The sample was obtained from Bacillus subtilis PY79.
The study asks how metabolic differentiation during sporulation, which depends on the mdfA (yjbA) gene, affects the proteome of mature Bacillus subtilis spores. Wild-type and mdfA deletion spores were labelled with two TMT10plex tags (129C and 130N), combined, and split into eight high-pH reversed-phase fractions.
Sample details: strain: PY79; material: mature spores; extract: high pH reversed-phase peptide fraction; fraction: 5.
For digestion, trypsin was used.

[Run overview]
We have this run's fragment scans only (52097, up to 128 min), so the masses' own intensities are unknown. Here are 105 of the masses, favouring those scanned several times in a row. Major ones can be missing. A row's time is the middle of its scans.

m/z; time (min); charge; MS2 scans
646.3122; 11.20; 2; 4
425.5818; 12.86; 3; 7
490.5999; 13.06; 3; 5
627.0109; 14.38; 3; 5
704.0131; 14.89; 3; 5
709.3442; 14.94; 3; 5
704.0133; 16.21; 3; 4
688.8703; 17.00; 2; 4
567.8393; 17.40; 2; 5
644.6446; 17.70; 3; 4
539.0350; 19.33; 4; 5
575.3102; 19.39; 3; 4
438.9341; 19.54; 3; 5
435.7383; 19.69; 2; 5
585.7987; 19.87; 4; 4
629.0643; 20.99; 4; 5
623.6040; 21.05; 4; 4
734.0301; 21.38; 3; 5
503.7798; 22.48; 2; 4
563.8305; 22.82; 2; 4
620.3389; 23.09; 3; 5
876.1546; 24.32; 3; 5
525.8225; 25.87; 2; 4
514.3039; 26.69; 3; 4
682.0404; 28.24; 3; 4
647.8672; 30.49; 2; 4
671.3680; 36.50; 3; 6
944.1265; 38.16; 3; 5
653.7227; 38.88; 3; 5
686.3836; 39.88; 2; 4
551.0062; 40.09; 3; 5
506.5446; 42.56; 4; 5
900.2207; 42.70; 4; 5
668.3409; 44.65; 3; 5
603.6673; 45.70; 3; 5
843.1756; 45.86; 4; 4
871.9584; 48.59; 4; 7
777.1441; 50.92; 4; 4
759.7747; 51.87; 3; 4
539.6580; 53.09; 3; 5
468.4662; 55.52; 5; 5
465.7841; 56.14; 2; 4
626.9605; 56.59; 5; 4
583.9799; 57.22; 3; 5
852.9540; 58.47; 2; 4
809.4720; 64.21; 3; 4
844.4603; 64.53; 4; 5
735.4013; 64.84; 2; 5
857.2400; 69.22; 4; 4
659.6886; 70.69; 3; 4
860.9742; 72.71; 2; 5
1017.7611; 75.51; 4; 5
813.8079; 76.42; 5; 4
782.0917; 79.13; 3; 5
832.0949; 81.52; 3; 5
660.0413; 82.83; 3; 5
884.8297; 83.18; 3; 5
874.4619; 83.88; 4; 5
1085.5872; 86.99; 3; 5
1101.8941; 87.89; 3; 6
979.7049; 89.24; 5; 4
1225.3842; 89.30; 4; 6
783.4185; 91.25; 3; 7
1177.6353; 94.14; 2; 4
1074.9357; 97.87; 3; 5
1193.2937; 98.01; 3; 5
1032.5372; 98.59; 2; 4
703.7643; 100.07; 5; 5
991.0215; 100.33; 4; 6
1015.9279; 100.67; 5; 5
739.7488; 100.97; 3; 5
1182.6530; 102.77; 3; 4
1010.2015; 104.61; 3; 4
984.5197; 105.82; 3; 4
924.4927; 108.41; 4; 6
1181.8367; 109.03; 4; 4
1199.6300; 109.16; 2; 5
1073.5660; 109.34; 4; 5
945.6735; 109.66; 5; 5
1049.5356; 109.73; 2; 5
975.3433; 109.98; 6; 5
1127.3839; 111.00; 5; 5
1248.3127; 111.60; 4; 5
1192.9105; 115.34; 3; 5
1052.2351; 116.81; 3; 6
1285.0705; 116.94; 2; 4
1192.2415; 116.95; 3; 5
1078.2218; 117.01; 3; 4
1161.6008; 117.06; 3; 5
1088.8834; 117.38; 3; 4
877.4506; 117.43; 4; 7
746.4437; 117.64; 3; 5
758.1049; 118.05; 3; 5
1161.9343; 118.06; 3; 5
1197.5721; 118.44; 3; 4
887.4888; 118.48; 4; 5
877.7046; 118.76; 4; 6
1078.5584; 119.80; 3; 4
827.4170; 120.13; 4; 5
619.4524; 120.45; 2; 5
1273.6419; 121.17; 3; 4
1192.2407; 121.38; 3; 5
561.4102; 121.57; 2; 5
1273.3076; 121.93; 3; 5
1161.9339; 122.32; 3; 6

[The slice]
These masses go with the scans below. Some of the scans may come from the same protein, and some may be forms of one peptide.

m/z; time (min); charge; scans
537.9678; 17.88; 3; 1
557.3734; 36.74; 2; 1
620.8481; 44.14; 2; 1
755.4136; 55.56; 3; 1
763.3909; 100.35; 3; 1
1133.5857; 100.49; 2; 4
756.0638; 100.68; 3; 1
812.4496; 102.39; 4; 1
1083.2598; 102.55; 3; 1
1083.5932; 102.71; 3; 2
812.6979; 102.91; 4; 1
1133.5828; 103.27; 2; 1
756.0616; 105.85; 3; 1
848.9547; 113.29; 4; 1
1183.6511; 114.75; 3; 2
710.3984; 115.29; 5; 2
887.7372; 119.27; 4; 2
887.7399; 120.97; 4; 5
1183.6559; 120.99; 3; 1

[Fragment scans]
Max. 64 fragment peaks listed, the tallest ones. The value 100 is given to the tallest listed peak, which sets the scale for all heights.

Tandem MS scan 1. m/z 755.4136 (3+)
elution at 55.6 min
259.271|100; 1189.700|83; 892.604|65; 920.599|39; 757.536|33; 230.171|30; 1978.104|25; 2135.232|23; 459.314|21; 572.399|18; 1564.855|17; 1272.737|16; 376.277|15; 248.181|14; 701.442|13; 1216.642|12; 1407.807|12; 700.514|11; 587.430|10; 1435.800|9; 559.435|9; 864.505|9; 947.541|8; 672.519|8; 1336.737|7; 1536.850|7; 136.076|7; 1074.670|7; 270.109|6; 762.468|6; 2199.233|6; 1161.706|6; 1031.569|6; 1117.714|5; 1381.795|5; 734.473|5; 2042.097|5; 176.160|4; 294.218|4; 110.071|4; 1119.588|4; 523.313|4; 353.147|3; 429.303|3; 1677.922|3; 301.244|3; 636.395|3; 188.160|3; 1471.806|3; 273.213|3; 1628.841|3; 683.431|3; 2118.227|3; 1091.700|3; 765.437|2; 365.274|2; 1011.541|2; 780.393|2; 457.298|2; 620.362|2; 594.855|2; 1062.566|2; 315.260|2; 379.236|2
Peptide call: [TMT6plex]-K[TMT6plex]LGYPGDM[Oxidation]YELM[Oxidation]K[TMT6plex] [99%]
Marked peaks:
136.076  Imm-Y
230.171  intact tag
270.109  int PGD
294.218  b1 2+
376.277  y1
459.314  y2-CH4SO
523.313  y2
559.435  a1
572.399  y3-CH4SO
587.430  b1
636.395  y3
672.519  a2
700.514  b2
701.442  y4-CH4SO
757.536  b3
765.437  y4
864.505  y5-CH4SO
892.604  a4
920.599  b4
1011.541  y6-CH4SO
1074.670  b6
1161.706  a7
1189.700  b7
1272.737  b8-CH4SO
1336.737  b8
1435.800  b9-CH4SO
1628.841  b10
1677.922  b11-CH4SO

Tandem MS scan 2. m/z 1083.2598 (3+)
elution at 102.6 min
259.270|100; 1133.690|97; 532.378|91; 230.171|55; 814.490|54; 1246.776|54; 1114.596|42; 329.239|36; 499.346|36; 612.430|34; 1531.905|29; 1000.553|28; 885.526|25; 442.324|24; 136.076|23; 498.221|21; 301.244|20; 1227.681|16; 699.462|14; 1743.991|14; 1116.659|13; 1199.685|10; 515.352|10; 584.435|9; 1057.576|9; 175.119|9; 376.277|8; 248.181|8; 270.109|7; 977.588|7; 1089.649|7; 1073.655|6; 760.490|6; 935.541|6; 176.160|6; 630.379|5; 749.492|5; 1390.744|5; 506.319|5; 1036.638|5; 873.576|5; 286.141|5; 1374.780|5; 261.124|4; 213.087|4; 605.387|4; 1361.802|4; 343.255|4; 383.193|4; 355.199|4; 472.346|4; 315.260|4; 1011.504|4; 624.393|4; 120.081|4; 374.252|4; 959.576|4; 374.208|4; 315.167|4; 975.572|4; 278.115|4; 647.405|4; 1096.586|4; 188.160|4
Peptide call: [TMT6plex]-VIGISDAN[Deamidated]GGLYNPDGLDIPYLLDK[TMT6plex]R [50%]; else [TMT6plex]-VIGISDAN[Deamidated]GGLYNPDGIDIPYLLDK[TMT6plex]R [50%]
Leucine and isoleucine cannot be told apart here.
Marked peaks under the best match:
136.076  Imm-Y
175.119  y1
213.087  int PD
230.171  intact tag
261.124  int PY
270.109  int PDG
278.115  int YN
286.141  int DGL
301.244  a1
329.239  b1
374.208  int IPY
383.193  int PDGL
442.324  b2
498.221  int PDGLD
499.346  b3
515.352  y2-NH3
532.378  y2
584.435  a4
612.430  b4
630.379  y3-NH3
647.405  y3
699.462  b5
760.490  y4
814.490  b6
873.576  y5
885.526  b7
959.576  int PYLLDK[TMT6plex]
1000.553  b8
1036.638  y6
1057.576  b9
1096.586  b10-H2O
1114.596  b10
1116.659  y7-NH3
1133.690  y7
1199.685  a11
1227.681  b11
1246.776  y8
1361.802  y9
1390.744  b12
1531.905  y11
1743.991  y13

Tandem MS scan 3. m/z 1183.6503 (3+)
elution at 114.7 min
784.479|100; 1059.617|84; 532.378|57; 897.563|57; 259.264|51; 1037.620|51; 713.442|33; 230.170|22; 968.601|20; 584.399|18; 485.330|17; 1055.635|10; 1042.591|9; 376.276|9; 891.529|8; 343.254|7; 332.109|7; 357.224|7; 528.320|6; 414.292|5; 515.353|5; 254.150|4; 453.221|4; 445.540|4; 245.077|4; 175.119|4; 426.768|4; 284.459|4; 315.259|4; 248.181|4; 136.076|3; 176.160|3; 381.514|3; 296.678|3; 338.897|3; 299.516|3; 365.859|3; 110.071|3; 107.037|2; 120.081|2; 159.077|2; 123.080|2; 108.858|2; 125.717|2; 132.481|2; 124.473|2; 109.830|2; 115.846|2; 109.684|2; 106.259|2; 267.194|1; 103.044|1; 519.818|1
Peptide call: [TMT6plex]-IAAVEAIASLVSEDELSADYVIPAPFDK[TMT6plex]R with an M+1 precursor [90%]
Marked peaks:
120.081  Imm-F
136.076  Imm-Y
159.077  int AS
175.119  y1
230.170  intact tag
245.077  int ED
315.259  a1
332.109  int SED
343.254  b1
414.292  b2
485.330  b3
515.353  y2-NH3
532.378  y2
584.399  b4
713.442  b5
784.479  b6
891.529  y5
897.563  b7
968.601  b8
1037.620  b9-H2O
1042.591  y7-NH3
1055.635  b9
1059.617  y7

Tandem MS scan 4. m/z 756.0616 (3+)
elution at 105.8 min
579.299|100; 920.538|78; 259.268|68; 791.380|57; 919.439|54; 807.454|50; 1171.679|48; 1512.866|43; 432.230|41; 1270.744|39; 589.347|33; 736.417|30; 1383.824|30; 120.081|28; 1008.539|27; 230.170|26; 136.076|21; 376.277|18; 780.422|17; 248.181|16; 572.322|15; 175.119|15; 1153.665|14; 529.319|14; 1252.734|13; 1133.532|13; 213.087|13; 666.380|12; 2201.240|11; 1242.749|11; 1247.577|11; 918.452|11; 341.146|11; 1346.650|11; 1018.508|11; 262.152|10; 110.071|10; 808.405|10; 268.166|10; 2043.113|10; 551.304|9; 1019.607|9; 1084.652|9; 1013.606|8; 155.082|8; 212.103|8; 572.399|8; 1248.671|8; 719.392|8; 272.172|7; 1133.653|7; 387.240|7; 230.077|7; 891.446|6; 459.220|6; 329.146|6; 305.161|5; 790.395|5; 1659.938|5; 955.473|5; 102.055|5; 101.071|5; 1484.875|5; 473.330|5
Peptide call: [TMT6plex]-SDFPN[Deamidated]QVN[Deamidated]NVLAFPGIFR [90%]; else [TMT6plex]-SDFPNQ[Deamidated]VN[Deamidated]NVLAFPGIFR [5%]
The site of the modification is ambiguous.
Marked peaks under the best match:
101.071  Imm-Q
120.081  Imm-F
155.082  int PG
175.119  y1
213.087  int PN[Deamidated]
230.077  int N[Deamidated]N
230.170  intact tag
268.166  int PGI
305.161  y2-NH3
329.146  int VN[Deamidated]N
341.146  int PN[Deamidated]Q
432.230  b2
551.304  a3
572.322  y5-NH3
579.299  b3
589.347  y5
719.392  y6-NH3
736.417  y6
791.380  b5
807.454  y7
891.446  a6
919.439  b6
920.538  y8
1018.508  b7
1019.607  y9
1133.532  b8
1133.653  y10
1247.577  b9
1248.671  y11
1346.650  b10

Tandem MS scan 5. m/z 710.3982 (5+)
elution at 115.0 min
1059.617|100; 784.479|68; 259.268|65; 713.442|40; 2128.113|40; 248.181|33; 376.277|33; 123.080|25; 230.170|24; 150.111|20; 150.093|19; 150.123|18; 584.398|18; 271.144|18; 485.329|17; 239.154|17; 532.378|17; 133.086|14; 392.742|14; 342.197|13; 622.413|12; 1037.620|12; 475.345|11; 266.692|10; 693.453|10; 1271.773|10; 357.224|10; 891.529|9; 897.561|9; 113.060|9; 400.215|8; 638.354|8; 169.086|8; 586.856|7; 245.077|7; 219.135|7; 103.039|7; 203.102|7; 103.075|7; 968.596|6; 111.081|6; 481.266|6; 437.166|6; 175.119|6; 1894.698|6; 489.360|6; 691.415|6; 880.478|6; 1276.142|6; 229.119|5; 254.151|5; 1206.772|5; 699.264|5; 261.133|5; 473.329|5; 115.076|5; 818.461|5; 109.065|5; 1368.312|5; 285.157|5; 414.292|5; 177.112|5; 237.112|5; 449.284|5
Peptide call: [TMT6plex]-IAAVEAIASLVSEDELSADYVIPAPFDK[TMT6plex]R [90%]
Marked peaks:
175.119  y1
230.170  intact tag
266.692  y2 2+
414.292  b2
437.166  int SADY
485.329  b3
532.378  y2
584.398  b4
586.856  y8 2+
713.442  b5
784.479  b6
891.529  y5
897.561  b7
968.596  b8
1037.620  b9-H2O
1059.617  y7
1271.773  y9

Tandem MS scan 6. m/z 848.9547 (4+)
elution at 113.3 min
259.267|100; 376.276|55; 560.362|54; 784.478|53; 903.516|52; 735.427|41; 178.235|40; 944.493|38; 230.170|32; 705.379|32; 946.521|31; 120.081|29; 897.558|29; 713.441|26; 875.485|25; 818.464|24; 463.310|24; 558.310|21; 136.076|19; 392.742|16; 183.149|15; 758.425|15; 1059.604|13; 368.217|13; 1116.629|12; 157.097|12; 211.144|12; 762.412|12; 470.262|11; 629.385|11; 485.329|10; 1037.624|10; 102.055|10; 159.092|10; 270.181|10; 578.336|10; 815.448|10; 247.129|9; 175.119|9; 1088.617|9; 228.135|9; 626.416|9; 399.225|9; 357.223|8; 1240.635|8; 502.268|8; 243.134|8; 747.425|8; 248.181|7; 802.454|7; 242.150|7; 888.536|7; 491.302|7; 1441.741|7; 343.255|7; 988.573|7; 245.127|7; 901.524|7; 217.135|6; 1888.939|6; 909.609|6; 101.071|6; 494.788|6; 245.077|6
Peptide call: [TMT6plex]-IAAVEAIASLVSEDELSADYVIPAPFDK[TMT6plex] with an M+1 precursor [90%]
Marked peaks:
102.055  Imm-E
120.081  Imm-F
136.076  Imm-Y
230.170  intact tag
242.150  int AAV
343.255  b1
368.217  y4 2+
376.276  y1
485.329  b3
491.302  y2
713.441  b5
735.427  y4
784.478  b6
897.558  b7
903.516  y6
1037.624  b9-H2O

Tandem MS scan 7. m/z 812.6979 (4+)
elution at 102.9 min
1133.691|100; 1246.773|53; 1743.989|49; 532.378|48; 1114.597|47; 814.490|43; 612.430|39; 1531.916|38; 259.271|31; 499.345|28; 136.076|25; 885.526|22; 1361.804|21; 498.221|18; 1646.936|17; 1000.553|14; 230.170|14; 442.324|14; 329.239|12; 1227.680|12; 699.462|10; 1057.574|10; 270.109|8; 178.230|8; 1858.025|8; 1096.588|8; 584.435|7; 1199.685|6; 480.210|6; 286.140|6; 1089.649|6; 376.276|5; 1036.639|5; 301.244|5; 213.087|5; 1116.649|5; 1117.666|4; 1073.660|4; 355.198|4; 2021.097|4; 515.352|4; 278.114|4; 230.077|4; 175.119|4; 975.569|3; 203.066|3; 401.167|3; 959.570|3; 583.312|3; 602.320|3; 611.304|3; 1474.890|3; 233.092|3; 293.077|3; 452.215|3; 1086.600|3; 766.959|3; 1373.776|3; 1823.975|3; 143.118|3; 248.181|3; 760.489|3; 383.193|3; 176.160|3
Peptide call: [TMT6plex]-VIGISDAN[Deamidated]GGLYNPDGLDIPYLLDK[TMT6plex]R [50%]; else [TMT6plex]-VIGISDAN[Deamidated]GGLYNPDGIDIPYLLDK[TMT6plex]R [50%]
Leucine and isoleucine cannot be told apart here.
Marked peaks under the best match:
136.076  Imm-Y
175.119  y1
203.066  int SD
213.087  int PD
230.077  int N[Deamidated]GG
230.170  intact tag
270.109  int PDG
278.114  int YN
286.140  int DGL
301.244  a1
329.239  b1
383.193  int PDGL
401.167  int DGLD
442.324  b2
498.221  int PDGLD
499.345  b3
515.352  y2-NH3
532.378  y2
584.435  a4
602.320  int PYLLD
611.304  int PDGLDI
612.430  b4
699.462  b5
760.489  y4
814.490  b6
885.526  b7
1000.553  b8
1036.639  y6
1057.574  b9
1086.600  a10
1096.588  b10-H2O
1114.597  b10
1133.691  y7
1199.685  a11
1227.680  b11
1246.773  y8
1361.804  y9
1474.890  y10
1531.916  y11
1646.936  y12
1743.989  y13
1858.025  y14
2021.097  y15

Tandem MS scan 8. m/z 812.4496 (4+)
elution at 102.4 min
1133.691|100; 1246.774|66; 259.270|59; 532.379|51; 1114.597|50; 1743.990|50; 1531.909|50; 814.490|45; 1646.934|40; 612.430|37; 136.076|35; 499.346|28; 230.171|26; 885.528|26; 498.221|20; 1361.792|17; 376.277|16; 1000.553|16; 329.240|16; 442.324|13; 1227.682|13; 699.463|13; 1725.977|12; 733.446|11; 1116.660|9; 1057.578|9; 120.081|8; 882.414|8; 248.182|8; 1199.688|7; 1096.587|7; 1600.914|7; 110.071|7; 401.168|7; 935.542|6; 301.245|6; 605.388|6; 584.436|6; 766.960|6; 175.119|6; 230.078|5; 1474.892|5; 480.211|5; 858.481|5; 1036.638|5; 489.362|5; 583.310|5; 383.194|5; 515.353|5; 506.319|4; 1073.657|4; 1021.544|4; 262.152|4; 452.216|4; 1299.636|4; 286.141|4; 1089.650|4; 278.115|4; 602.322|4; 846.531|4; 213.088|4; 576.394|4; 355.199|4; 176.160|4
Peptide call: [TMT6plex]-VIGISDANGGLYNPDGLDIPYLLDK[TMT6plex]R [50%]; else [TMT6plex]-VIGISDANGGLYNPDGIDIPYLLDK[TMT6plex]R [50%]
Leucine and isoleucine cannot be told apart here.
Marked peaks under the best match:
136.076  Imm-Y
175.119  y1
213.088  int PD
230.171  intact tag
278.115  int YN
286.141  int DGL
301.245  a1
329.240  b1
383.194  int PDGL
401.168  int DGLD
442.324  b2
498.221  int PDGLD
499.346  b3
515.353  y2-NH3
532.379  y2
584.436  a4
602.322  int PYLLD
612.430  b4
699.463  b5
814.490  b6
885.528  b7
1036.638  y6
1096.587  b10-NH3
1116.660  y7-NH3
1133.691  y7
1246.774  y8
1361.792  y9
1474.892  y10
1531.909  y11
1646.934  y12
1725.977  y13-H2O
1743.990  y13
Probable co-eluting peptide: [TMT6plex]-LYVQIM[Oxidation]PLEDANTYRFDPFDVTK[TMT6plex], 4+, precursor 813.18. Ions: y1 376.277, b2 506.319, y3 576.394, b3 605.388, b4 733.446, b5 846.531, y6 935.542

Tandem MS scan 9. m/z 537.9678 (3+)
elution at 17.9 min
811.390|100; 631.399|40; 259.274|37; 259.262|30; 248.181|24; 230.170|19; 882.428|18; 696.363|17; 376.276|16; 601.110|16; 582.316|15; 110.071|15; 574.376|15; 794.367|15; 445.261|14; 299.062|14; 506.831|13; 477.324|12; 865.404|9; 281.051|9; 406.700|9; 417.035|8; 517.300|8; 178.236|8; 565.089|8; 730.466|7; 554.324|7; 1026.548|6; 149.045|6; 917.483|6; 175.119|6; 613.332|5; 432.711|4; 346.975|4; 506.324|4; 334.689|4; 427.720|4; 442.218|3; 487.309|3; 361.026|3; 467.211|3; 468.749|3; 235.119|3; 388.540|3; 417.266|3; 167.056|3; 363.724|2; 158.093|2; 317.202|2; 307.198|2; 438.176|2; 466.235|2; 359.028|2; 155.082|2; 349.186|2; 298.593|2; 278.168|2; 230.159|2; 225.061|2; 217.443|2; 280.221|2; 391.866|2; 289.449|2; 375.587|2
Peptide call: [TMT6plex]-SQHNDAVGPTK[TMT6plex] [99%]
Marked peaks:
110.071  Imm-H
155.082  int GP
230.159  y2-H2O 2+
230.170  intact tag
307.198  y4-H2O 2+
317.202  b1
376.276  y1
417.266  a2
432.711  b6-H2O 2+
438.176  int HNDA
445.261  b2
477.324  y2
554.324  a3
574.376  y3
582.316  b3
631.399  y4
696.363  b4
730.466  y5
794.367  b5-NH3
811.390  b5
865.404  b6-NH3
882.428  b6

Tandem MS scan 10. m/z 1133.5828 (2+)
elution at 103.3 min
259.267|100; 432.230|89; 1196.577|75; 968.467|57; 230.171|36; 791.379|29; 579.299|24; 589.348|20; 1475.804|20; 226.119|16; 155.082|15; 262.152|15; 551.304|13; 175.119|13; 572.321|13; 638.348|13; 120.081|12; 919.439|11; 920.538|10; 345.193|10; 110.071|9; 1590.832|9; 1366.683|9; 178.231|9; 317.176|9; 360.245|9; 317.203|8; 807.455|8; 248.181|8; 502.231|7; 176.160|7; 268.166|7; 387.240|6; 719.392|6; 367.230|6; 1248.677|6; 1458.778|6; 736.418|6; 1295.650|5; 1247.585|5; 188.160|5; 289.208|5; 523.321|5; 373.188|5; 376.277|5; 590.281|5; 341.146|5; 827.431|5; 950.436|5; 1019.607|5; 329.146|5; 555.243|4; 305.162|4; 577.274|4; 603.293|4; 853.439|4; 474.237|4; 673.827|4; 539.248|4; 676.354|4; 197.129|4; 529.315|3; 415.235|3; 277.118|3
Same neutral mass as scan 4, in a different charge state, but 3 min earlier. A modification may sit on another residue here, which would move the fragments between the two sites. The peaks in common include that scan's b9, y1, y5, y6, y7, y8, y9 and y11.
Peptide call: [TMT6plex]-SDFPN[Deamidated]QVNN[Deamidated]VLAFPGIFR [80%]; else [TMT6plex]-SDFPN[Deamidated]QVN[Deamidated]NVLAFPGIFR [15%]
The site of the modification is ambiguous.
Marked peaks under the best match:
120.081  Imm-F
175.119  y1
230.171  intact tag
268.166  int PGI
289.208  a1
305.162  y2-NH3
317.203  b1
329.146  int VNN[Deamidated]
341.146  int PN[Deamidated]Q
373.188  int AFPG
415.235  int FPGI
432.230  b2
551.304  a3
572.321  y5-NH3
579.299  b3
589.348  y5
676.354  b4
719.392  y6-NH3
736.418  y6
791.379  b5
807.455  y7
919.439  b6
920.538  y8
1019.607  y9
1247.585  b9
1248.677  y11
1458.778  y13-NH3
1475.804  y13
1590.832  y14

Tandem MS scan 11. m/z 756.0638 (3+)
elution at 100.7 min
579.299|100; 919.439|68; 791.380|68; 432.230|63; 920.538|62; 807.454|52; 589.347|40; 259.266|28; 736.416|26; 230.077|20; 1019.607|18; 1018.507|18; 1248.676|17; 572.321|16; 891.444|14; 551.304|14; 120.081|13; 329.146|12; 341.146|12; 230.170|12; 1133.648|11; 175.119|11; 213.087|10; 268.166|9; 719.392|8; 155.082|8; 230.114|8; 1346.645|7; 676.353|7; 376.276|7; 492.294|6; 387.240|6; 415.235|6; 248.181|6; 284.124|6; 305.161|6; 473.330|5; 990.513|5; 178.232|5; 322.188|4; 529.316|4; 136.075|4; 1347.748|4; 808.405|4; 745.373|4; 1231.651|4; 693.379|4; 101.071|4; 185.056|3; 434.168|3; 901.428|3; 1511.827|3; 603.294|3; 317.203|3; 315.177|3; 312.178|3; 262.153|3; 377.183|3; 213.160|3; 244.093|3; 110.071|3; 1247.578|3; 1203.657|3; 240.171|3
Same precursor as scan 4, but 5 min earlier. Recurring here: scan 4's y1, y5, y6, y7, y8, y9, y10 and y11.
Peptide call: [TMT6plex]-SDFPN[Deamidated]QVN[Deamidated]NVLAFPGIFR [90%]; else [TMT6plex]-SDFPN[Deamidated]QVNN[Deamidated]VLAFPGIFR [10%]
The site of the modification is ambiguous.
Marked peaks under the best match:
101.071  Imm-Q
120.081  Imm-F
155.082  int PG
175.119  y1
213.087  int PN[Deamidated]
213.160  int VL
230.077  int N[Deamidated]N
230.170  intact tag
244.093  int N[Deamidated]Q
268.166  int PGI
305.161  y2-NH3
317.203  b1
322.188  y2
329.146  int VN[Deamidated]N
341.146  int PN[Deamidated]Q
415.235  int FPGI
432.230  b2
492.294  y4
551.304  a3
572.321  y5-NH3
579.299  b3
589.347  y5
676.353  b4
719.392  y6-NH3
736.416  y6
791.380  b5
807.454  y7
891.444  a6
901.428  b6-H2O
919.439  b6
920.538  y8
990.513  a7
1018.507  b7
1019.607  y9
1133.648  y10
1231.651  y11-NH3
1247.578  b9
1248.676  y11
1346.645  b10
1347.748  y12

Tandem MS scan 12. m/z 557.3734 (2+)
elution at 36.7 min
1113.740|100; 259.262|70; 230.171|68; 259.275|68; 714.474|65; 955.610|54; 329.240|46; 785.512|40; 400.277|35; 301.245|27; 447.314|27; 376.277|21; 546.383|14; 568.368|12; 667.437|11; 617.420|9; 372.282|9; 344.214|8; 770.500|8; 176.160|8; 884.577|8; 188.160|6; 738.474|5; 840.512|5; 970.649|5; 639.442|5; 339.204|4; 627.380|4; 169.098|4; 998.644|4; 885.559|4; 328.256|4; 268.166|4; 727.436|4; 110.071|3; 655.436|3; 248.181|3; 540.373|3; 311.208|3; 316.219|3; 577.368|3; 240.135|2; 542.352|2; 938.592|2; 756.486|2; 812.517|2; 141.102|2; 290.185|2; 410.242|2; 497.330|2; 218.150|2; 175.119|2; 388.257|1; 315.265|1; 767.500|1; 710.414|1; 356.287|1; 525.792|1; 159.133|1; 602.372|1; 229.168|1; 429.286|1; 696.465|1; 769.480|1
Peptide call: [TMT6plex]-VAPAVAK[TMT6plex] [99%]
Marked peaks:
230.171  intact tag
240.135  int APA
268.166  int PAV
301.245  a1
329.240  b1
339.204  int APAV
372.282  a2
376.277  y1
400.277  b2
447.314  y2
497.330  b3
540.373  a4
546.383  y3
568.368  b4
617.420  y4
639.442  a5
667.437  b5
714.474  y5
738.474  b6
785.512  y6
1113.740  precursor

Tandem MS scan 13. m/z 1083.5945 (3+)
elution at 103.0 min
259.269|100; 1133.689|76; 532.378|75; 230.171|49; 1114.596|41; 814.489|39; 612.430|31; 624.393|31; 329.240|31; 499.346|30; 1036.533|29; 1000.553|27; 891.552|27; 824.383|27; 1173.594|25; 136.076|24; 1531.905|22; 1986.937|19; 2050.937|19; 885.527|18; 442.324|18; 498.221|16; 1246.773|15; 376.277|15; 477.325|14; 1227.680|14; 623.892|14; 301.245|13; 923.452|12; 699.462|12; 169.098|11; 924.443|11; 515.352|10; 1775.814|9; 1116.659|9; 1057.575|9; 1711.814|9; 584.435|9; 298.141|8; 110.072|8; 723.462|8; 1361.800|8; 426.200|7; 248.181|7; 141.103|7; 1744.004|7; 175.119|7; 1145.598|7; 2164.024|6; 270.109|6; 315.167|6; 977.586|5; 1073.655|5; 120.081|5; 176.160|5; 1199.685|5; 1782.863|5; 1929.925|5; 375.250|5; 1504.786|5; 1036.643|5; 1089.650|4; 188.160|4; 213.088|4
Peptide call: [TMT6plex]-VIGISDAN[Deamidated]GGLYNPDGLDIPYLLDK[TMT6plex]R with an M+1 precursor [90%]
Marked peaks:
136.076  Imm-Y
175.119  y1
213.088  int PD
230.171  intact tag
270.109  int PDG
301.245  a1
329.240  b1
442.324  b2
498.221  int PDGLD
499.346  b3
515.352  y2-NH3
532.378  y2
584.435  a4
612.430  b4
623.892  y8 2+
624.393  y8 2+ isotope
699.462  b5
814.489  b6
885.527  b7
1000.553  b8
1036.643  y6
1057.575  b9
1114.596  b10
1116.659  y7-NH3
1133.689  y7
1199.685  a11
1227.680  b11
1246.773  y8
1361.800  y9
1504.786  b13
1531.905  y11
1744.004  y13

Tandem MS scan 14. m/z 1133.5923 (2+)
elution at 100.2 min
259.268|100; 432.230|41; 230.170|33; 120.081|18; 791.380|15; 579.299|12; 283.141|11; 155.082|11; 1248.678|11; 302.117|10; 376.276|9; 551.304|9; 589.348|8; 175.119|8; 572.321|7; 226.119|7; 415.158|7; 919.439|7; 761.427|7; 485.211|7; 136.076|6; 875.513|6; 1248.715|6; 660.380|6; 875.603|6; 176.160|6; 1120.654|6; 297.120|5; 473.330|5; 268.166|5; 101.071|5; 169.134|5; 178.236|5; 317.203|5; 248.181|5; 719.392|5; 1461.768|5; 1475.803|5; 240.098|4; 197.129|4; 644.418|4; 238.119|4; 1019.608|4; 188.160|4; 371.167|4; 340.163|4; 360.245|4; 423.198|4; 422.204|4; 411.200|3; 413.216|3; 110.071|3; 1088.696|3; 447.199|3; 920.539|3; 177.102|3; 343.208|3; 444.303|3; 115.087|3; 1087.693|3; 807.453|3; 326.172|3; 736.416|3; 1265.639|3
The same neutral mass as scan 11, at another charge and at about the same time. A modification may sit on another residue here, which would move the fragments between the two sites. Recurring here: scan 11's b6, y1, y5, y6, y7, y8, y9 and y11.
Peptide call: [TMT6plex]-SDFPN[Deamidated]QVNN[Deamidated]VLAFPGIFR [75%]; else [TMT6plex]-SDFPN[Deamidated]QVN[Deamidated]NVLAFPGIFR [25%]
The site of the modification is ambiguous.
Marked peaks under the best match:
101.071  Imm-Q
120.081  Imm-F
175.119  y1
230.170  intact tag
268.166  int PGI
317.203  b1
432.230  b2
551.304  a3
572.321  y5-NH3
579.299  b3
589.348  y5
719.392  y6-NH3
736.416  y6
791.380  b5
807.453  y7
919.439  b6
920.539  y8
1019.608  y9
1248.678  y11
1475.803  y13

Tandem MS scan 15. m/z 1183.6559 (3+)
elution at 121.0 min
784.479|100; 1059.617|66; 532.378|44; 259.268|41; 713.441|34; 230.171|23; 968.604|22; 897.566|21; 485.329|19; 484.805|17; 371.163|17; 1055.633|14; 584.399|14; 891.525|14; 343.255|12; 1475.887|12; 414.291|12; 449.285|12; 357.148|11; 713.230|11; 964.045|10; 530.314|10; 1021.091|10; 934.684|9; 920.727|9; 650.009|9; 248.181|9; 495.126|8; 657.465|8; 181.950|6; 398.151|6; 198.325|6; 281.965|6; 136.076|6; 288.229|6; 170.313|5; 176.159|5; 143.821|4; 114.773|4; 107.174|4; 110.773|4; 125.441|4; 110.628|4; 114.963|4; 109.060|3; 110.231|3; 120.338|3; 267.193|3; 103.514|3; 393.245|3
Peptide call: [TMT6plex]-IAAVEAIASLVSEDELSADYVIPAPFDK[TMT6plex]R with an M+1 precursor [90%]
Marked peaks:
136.076  Imm-Y
230.171  intact tag
343.255  b1
414.291  b2
485.329  b3
530.314  y7 2+
532.378  y2
584.399  b4
713.441  b5
784.479  b6
891.525  y5
897.566  b7
968.604  b8
1055.633  b9
1059.617  y7

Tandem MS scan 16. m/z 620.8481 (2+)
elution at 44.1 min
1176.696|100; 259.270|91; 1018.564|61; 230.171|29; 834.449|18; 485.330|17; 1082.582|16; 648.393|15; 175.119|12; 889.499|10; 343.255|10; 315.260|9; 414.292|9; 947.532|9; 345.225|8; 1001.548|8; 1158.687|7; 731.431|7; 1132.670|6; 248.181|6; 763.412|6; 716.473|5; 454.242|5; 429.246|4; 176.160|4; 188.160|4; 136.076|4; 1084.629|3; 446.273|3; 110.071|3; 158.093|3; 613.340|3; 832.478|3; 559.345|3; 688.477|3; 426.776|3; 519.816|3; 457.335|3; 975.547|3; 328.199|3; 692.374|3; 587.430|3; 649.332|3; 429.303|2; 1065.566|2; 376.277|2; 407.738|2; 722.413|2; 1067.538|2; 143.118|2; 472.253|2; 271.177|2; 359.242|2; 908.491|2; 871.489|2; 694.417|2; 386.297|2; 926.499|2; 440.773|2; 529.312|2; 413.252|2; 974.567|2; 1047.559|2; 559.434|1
Peptide call: [TMT6plex]-LAAYM[Oxidation]TGIR [99%]
Marked peaks:
136.076  Imm-Y
158.093  y1-NH3
175.119  y1
230.171  intact tag
271.177  y2-NH3
315.260  a1
328.199  y3-NH3
343.255  b1
345.225  y3
386.297  a2
414.292  b2
429.246  y4-NH3
446.273  y4
457.335  a3
485.330  b3
529.312  y5-CH4SO
648.393  b4
692.374  y6-CH4SO
731.431  b5-CH4SO
763.412  y7-CH4SO
832.478  b6-CH4SO
834.449  y8-CH4SO
889.499  b7-CH4SO

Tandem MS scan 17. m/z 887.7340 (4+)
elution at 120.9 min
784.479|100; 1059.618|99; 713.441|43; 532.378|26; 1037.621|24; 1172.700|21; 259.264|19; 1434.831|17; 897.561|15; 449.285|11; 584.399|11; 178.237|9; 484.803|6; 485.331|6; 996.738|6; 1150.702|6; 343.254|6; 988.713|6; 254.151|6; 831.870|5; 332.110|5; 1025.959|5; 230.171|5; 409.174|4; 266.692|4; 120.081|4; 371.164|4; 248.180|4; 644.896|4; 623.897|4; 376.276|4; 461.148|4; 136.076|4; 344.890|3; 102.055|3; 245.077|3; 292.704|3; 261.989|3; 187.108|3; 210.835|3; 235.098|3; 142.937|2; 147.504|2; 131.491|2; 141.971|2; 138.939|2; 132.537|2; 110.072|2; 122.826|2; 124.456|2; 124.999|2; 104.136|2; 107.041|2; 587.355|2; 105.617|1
The same neutral mass as scan 5, in a different charge state, but 6 min later. Recurring here: scan 5's b3, b4, b5, b6, b7, y2, y2 2+ and y7.
Peptide call: [TMT6plex]-IAAVEAIASLVSEDELSADYVIPAPFDK[TMT6plex]R [90%]
Marked peaks:
102.055  Imm-E
120.081  Imm-F
136.076  Imm-Y
187.108  int VS
230.171  intact tag
245.077  int ED
266.692  y2 2+
332.110  int SED
343.254  b1
461.148  int SEDE
485.331  b3
532.378  y2
584.399  b4
713.441  b5
784.479  b6
897.561  b7
1037.621  b9-H2O
1059.618  y7
1150.702  b10-H2O
1172.700  y8
1434.831  y10

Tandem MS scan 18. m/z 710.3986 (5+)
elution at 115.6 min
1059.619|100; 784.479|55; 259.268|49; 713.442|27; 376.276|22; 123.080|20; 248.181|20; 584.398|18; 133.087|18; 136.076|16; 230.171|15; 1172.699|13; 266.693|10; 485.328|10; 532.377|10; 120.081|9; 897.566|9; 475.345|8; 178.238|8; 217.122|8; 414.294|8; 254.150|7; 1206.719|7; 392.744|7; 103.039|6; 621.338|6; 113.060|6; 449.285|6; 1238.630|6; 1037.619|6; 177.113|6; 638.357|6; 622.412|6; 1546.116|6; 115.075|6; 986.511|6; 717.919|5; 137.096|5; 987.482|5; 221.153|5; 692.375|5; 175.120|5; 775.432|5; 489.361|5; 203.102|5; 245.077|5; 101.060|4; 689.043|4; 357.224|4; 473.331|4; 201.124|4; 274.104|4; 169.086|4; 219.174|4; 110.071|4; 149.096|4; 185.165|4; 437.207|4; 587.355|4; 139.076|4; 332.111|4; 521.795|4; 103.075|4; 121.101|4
The same precursor as scan 5. Recurring here: scan 5's b4, b5, b6, b7, y1, y2, y2 2+ and y7.
Peptide call: [TMT6plex]-IAAVEAIASLVSEDELSADYVIPAPFDK[TMT6plex]R [90%]
Marked peaks:
120.081  Imm-F
136.076  Imm-Y
175.120  y1
201.124  int SL
230.171  intact tag
245.077  int ED
266.693  y2 2+
274.104  int SAD
332.111  int SED
414.294  b2
485.328  b3
521.795  y7-NH3 2+
532.377  y2
584.398  b4
689.043  y16 3+
713.442  b5
717.919  y10 2+
775.432  y11 2+
784.479  b6
897.566  b7
1037.619  b9-H2O
1059.619  y7
1172.699  y8

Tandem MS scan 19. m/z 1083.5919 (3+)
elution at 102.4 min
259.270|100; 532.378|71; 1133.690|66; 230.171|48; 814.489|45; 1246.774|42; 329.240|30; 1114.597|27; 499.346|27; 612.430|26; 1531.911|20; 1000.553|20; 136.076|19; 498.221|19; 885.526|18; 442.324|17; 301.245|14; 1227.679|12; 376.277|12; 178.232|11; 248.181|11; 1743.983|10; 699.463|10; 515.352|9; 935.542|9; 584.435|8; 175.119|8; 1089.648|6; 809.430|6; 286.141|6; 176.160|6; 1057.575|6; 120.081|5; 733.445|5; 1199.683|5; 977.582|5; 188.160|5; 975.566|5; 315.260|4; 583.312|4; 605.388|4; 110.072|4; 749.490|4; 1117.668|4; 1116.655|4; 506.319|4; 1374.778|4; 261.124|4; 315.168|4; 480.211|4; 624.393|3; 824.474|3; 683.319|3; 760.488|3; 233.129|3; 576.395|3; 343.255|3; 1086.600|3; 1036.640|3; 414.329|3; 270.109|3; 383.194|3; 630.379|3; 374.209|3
Peptide call: [TMT6plex]-VIGISDAN[Deamidated]GGLYNPDGLDIPYLLDK[TMT6plex]R with an M+1 precursor [85%]; else none of these [15%]
Marked peaks:
136.076  Imm-Y
175.119  y1
230.171  intact tag
233.129  int PY-CO
261.124  int PY
270.109  int PDG
286.141  int DGL
301.245  a1
329.240  b1
374.209  int IPY
383.194  int PDGL
414.329  a2
442.324  b2
498.221  int PDGLD
499.346  b3
515.352  y2-NH3
532.378  y2
584.435  a4
612.430  b4
630.379  y3-NH3
699.463  b5
760.488  y4
814.489  b6
885.526  b7
1000.553  b8
1036.640  y6
1057.575  b9
1086.600  a10
1114.597  b10
1116.655  y7-NH3
1117.668  y7-NH3 isotope
1133.690  y7
1199.683  a11
1227.679  b11
1246.774  y8
1531.911  y11
1743.983  y13

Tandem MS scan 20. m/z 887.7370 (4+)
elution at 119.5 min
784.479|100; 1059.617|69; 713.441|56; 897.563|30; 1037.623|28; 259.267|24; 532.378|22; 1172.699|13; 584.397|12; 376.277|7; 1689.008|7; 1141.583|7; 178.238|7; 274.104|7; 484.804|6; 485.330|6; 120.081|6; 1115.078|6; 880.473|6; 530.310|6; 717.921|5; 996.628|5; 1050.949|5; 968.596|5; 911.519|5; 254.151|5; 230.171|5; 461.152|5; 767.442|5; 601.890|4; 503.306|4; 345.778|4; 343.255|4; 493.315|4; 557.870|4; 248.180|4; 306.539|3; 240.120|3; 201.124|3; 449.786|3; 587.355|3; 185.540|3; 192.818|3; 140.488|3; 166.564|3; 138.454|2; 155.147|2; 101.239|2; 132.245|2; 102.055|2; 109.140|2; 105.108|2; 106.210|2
The same precursor as scan 17. Shared peaks include that scan's b3, b4, b5, b6, b7, y2, y7 and y8.
Peptide call: [TMT6plex]-IAAVEAIASLVSEDELSADYVIPAPFDK[TMT6plex]R [90%]
Marked peaks:
102.055  Imm-E
120.081  Imm-F
201.124  int SL
230.171  intact tag
274.104  int SAD
343.255  b1
461.152  int SEDE
485.330  b3
530.310  y7 2+
532.378  y2
584.397  b4
713.441  b5
717.921  y10 2+
784.479  b6
897.563  b7
968.596  b8
1037.623  b9-H2O
1059.617  y7
1172.699  y8

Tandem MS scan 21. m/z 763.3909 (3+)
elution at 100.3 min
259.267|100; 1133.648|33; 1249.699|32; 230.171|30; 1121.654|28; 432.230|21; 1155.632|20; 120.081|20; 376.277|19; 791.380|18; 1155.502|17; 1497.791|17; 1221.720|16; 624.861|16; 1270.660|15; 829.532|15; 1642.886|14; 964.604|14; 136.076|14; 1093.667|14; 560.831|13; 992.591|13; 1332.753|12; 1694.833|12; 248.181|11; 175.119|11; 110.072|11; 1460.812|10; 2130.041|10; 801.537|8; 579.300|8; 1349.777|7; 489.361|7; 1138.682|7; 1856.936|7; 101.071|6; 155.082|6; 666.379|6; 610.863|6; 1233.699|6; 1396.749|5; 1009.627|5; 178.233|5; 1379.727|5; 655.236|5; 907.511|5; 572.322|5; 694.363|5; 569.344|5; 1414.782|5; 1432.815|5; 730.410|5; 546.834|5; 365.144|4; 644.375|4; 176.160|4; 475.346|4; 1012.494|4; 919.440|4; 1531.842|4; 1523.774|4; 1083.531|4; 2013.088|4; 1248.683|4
Peptide call: unknown

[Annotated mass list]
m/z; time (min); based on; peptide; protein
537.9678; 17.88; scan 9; [TMT6plex]-SQHNDAVGPTK[TMT6plex]; rocG
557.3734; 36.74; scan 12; [TMT6plex]-VAPAVAK[TMT6plex]; ytsJ
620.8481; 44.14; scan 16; [TMT6plex]-LAAYM[Oxidation]TGIR; rocG
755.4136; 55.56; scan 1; [TMT6plex]-K[TMT6plex]LGYPGDM[Oxidation]YELM[Oxidation]K[TMT6plex]; rocG
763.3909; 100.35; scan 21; no label; -
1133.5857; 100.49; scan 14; [TMT6plex]-SDFPN[Deamidated]QVNN[Deamidated]VLAFPGIFR (site uncertain); ytsJ
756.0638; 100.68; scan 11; [TMT6plex]-SDFPN[Deamidated]QVN[Deamidated]NVLAFPGIFR (site uncertain); ytsJ
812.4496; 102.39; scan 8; [TMT6plex]-VIGISDANGGLYNPDGLDIPYLLDK[TMT6plex]R (I or L uncertain); rocG
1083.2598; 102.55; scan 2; [TMT6plex]-VIGISDAN[Deamidated]GGLYNPDGLDIPYLLDK[TMT6plex]R (I or L uncertain); rocG
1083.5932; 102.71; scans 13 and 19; [TMT6plex]-VIGISDAN[Deamidated]GGLYNPDGLDIPYLLDK[TMT6plex]R with an M+1 precursor; rocG
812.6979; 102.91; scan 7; [TMT6plex]-VIGISDAN[Deamidated]GGLYNPDGLDIPYLLDK[TMT6plex]R (I or L uncertain); rocG
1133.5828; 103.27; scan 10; [TMT6plex]-SDFPN[Deamidated]QVNN[Deamidated]VLAFPGIFR (site uncertain); ytsJ
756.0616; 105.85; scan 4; [TMT6plex]-SDFPN[Deamidated]QVN[Deamidated]NVLAFPGIFR (site uncertain); ytsJ
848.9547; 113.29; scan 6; [TMT6plex]-IAAVEAIASLVSEDELSADYVIPAPFDK[TMT6plex] with an M+1 precursor; ytsJ
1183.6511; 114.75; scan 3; [TMT6plex]-IAAVEAIASLVSEDELSADYVIPAPFDK[TMT6plex]R with an M+1 precursor; ytsJ
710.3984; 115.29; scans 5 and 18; [TMT6plex]-IAAVEAIASLVSEDELSADYVIPAPFDK[TMT6plex]R; ytsJ
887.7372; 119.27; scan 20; [TMT6plex]-IAAVEAIASLVSEDELSADYVIPAPFDK[TMT6plex]R; ytsJ
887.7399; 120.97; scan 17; [TMT6plex]-IAAVEAIASLVSEDELSADYVIPAPFDK[TMT6plex]R; ytsJ
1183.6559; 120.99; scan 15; [TMT6plex]-IAAVEAIASLVSEDELSADYVIPAPFDK[TMT6plex]R with an M+1 precursor; ytsJ

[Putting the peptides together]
- Scans 1, 2, 7, 8, 9, 13, 16 and 19: 4 peptides of Catabolic NAD-specific glutamate dehydrogenase RocG (rocG, P39633). These scans cover residues 31-43, 70-80, 247-272 and 404-412 of its 424 residues.
- Scans 3, 4, 5, 6, 10, 11, 12, 14, 15, 17, 18 and 20: 4 peptides of Bifunctional malic/malolactic enzyme (ytsJ, O34962). These scans cover residues 309-326 and 342-377 of its 410 residues.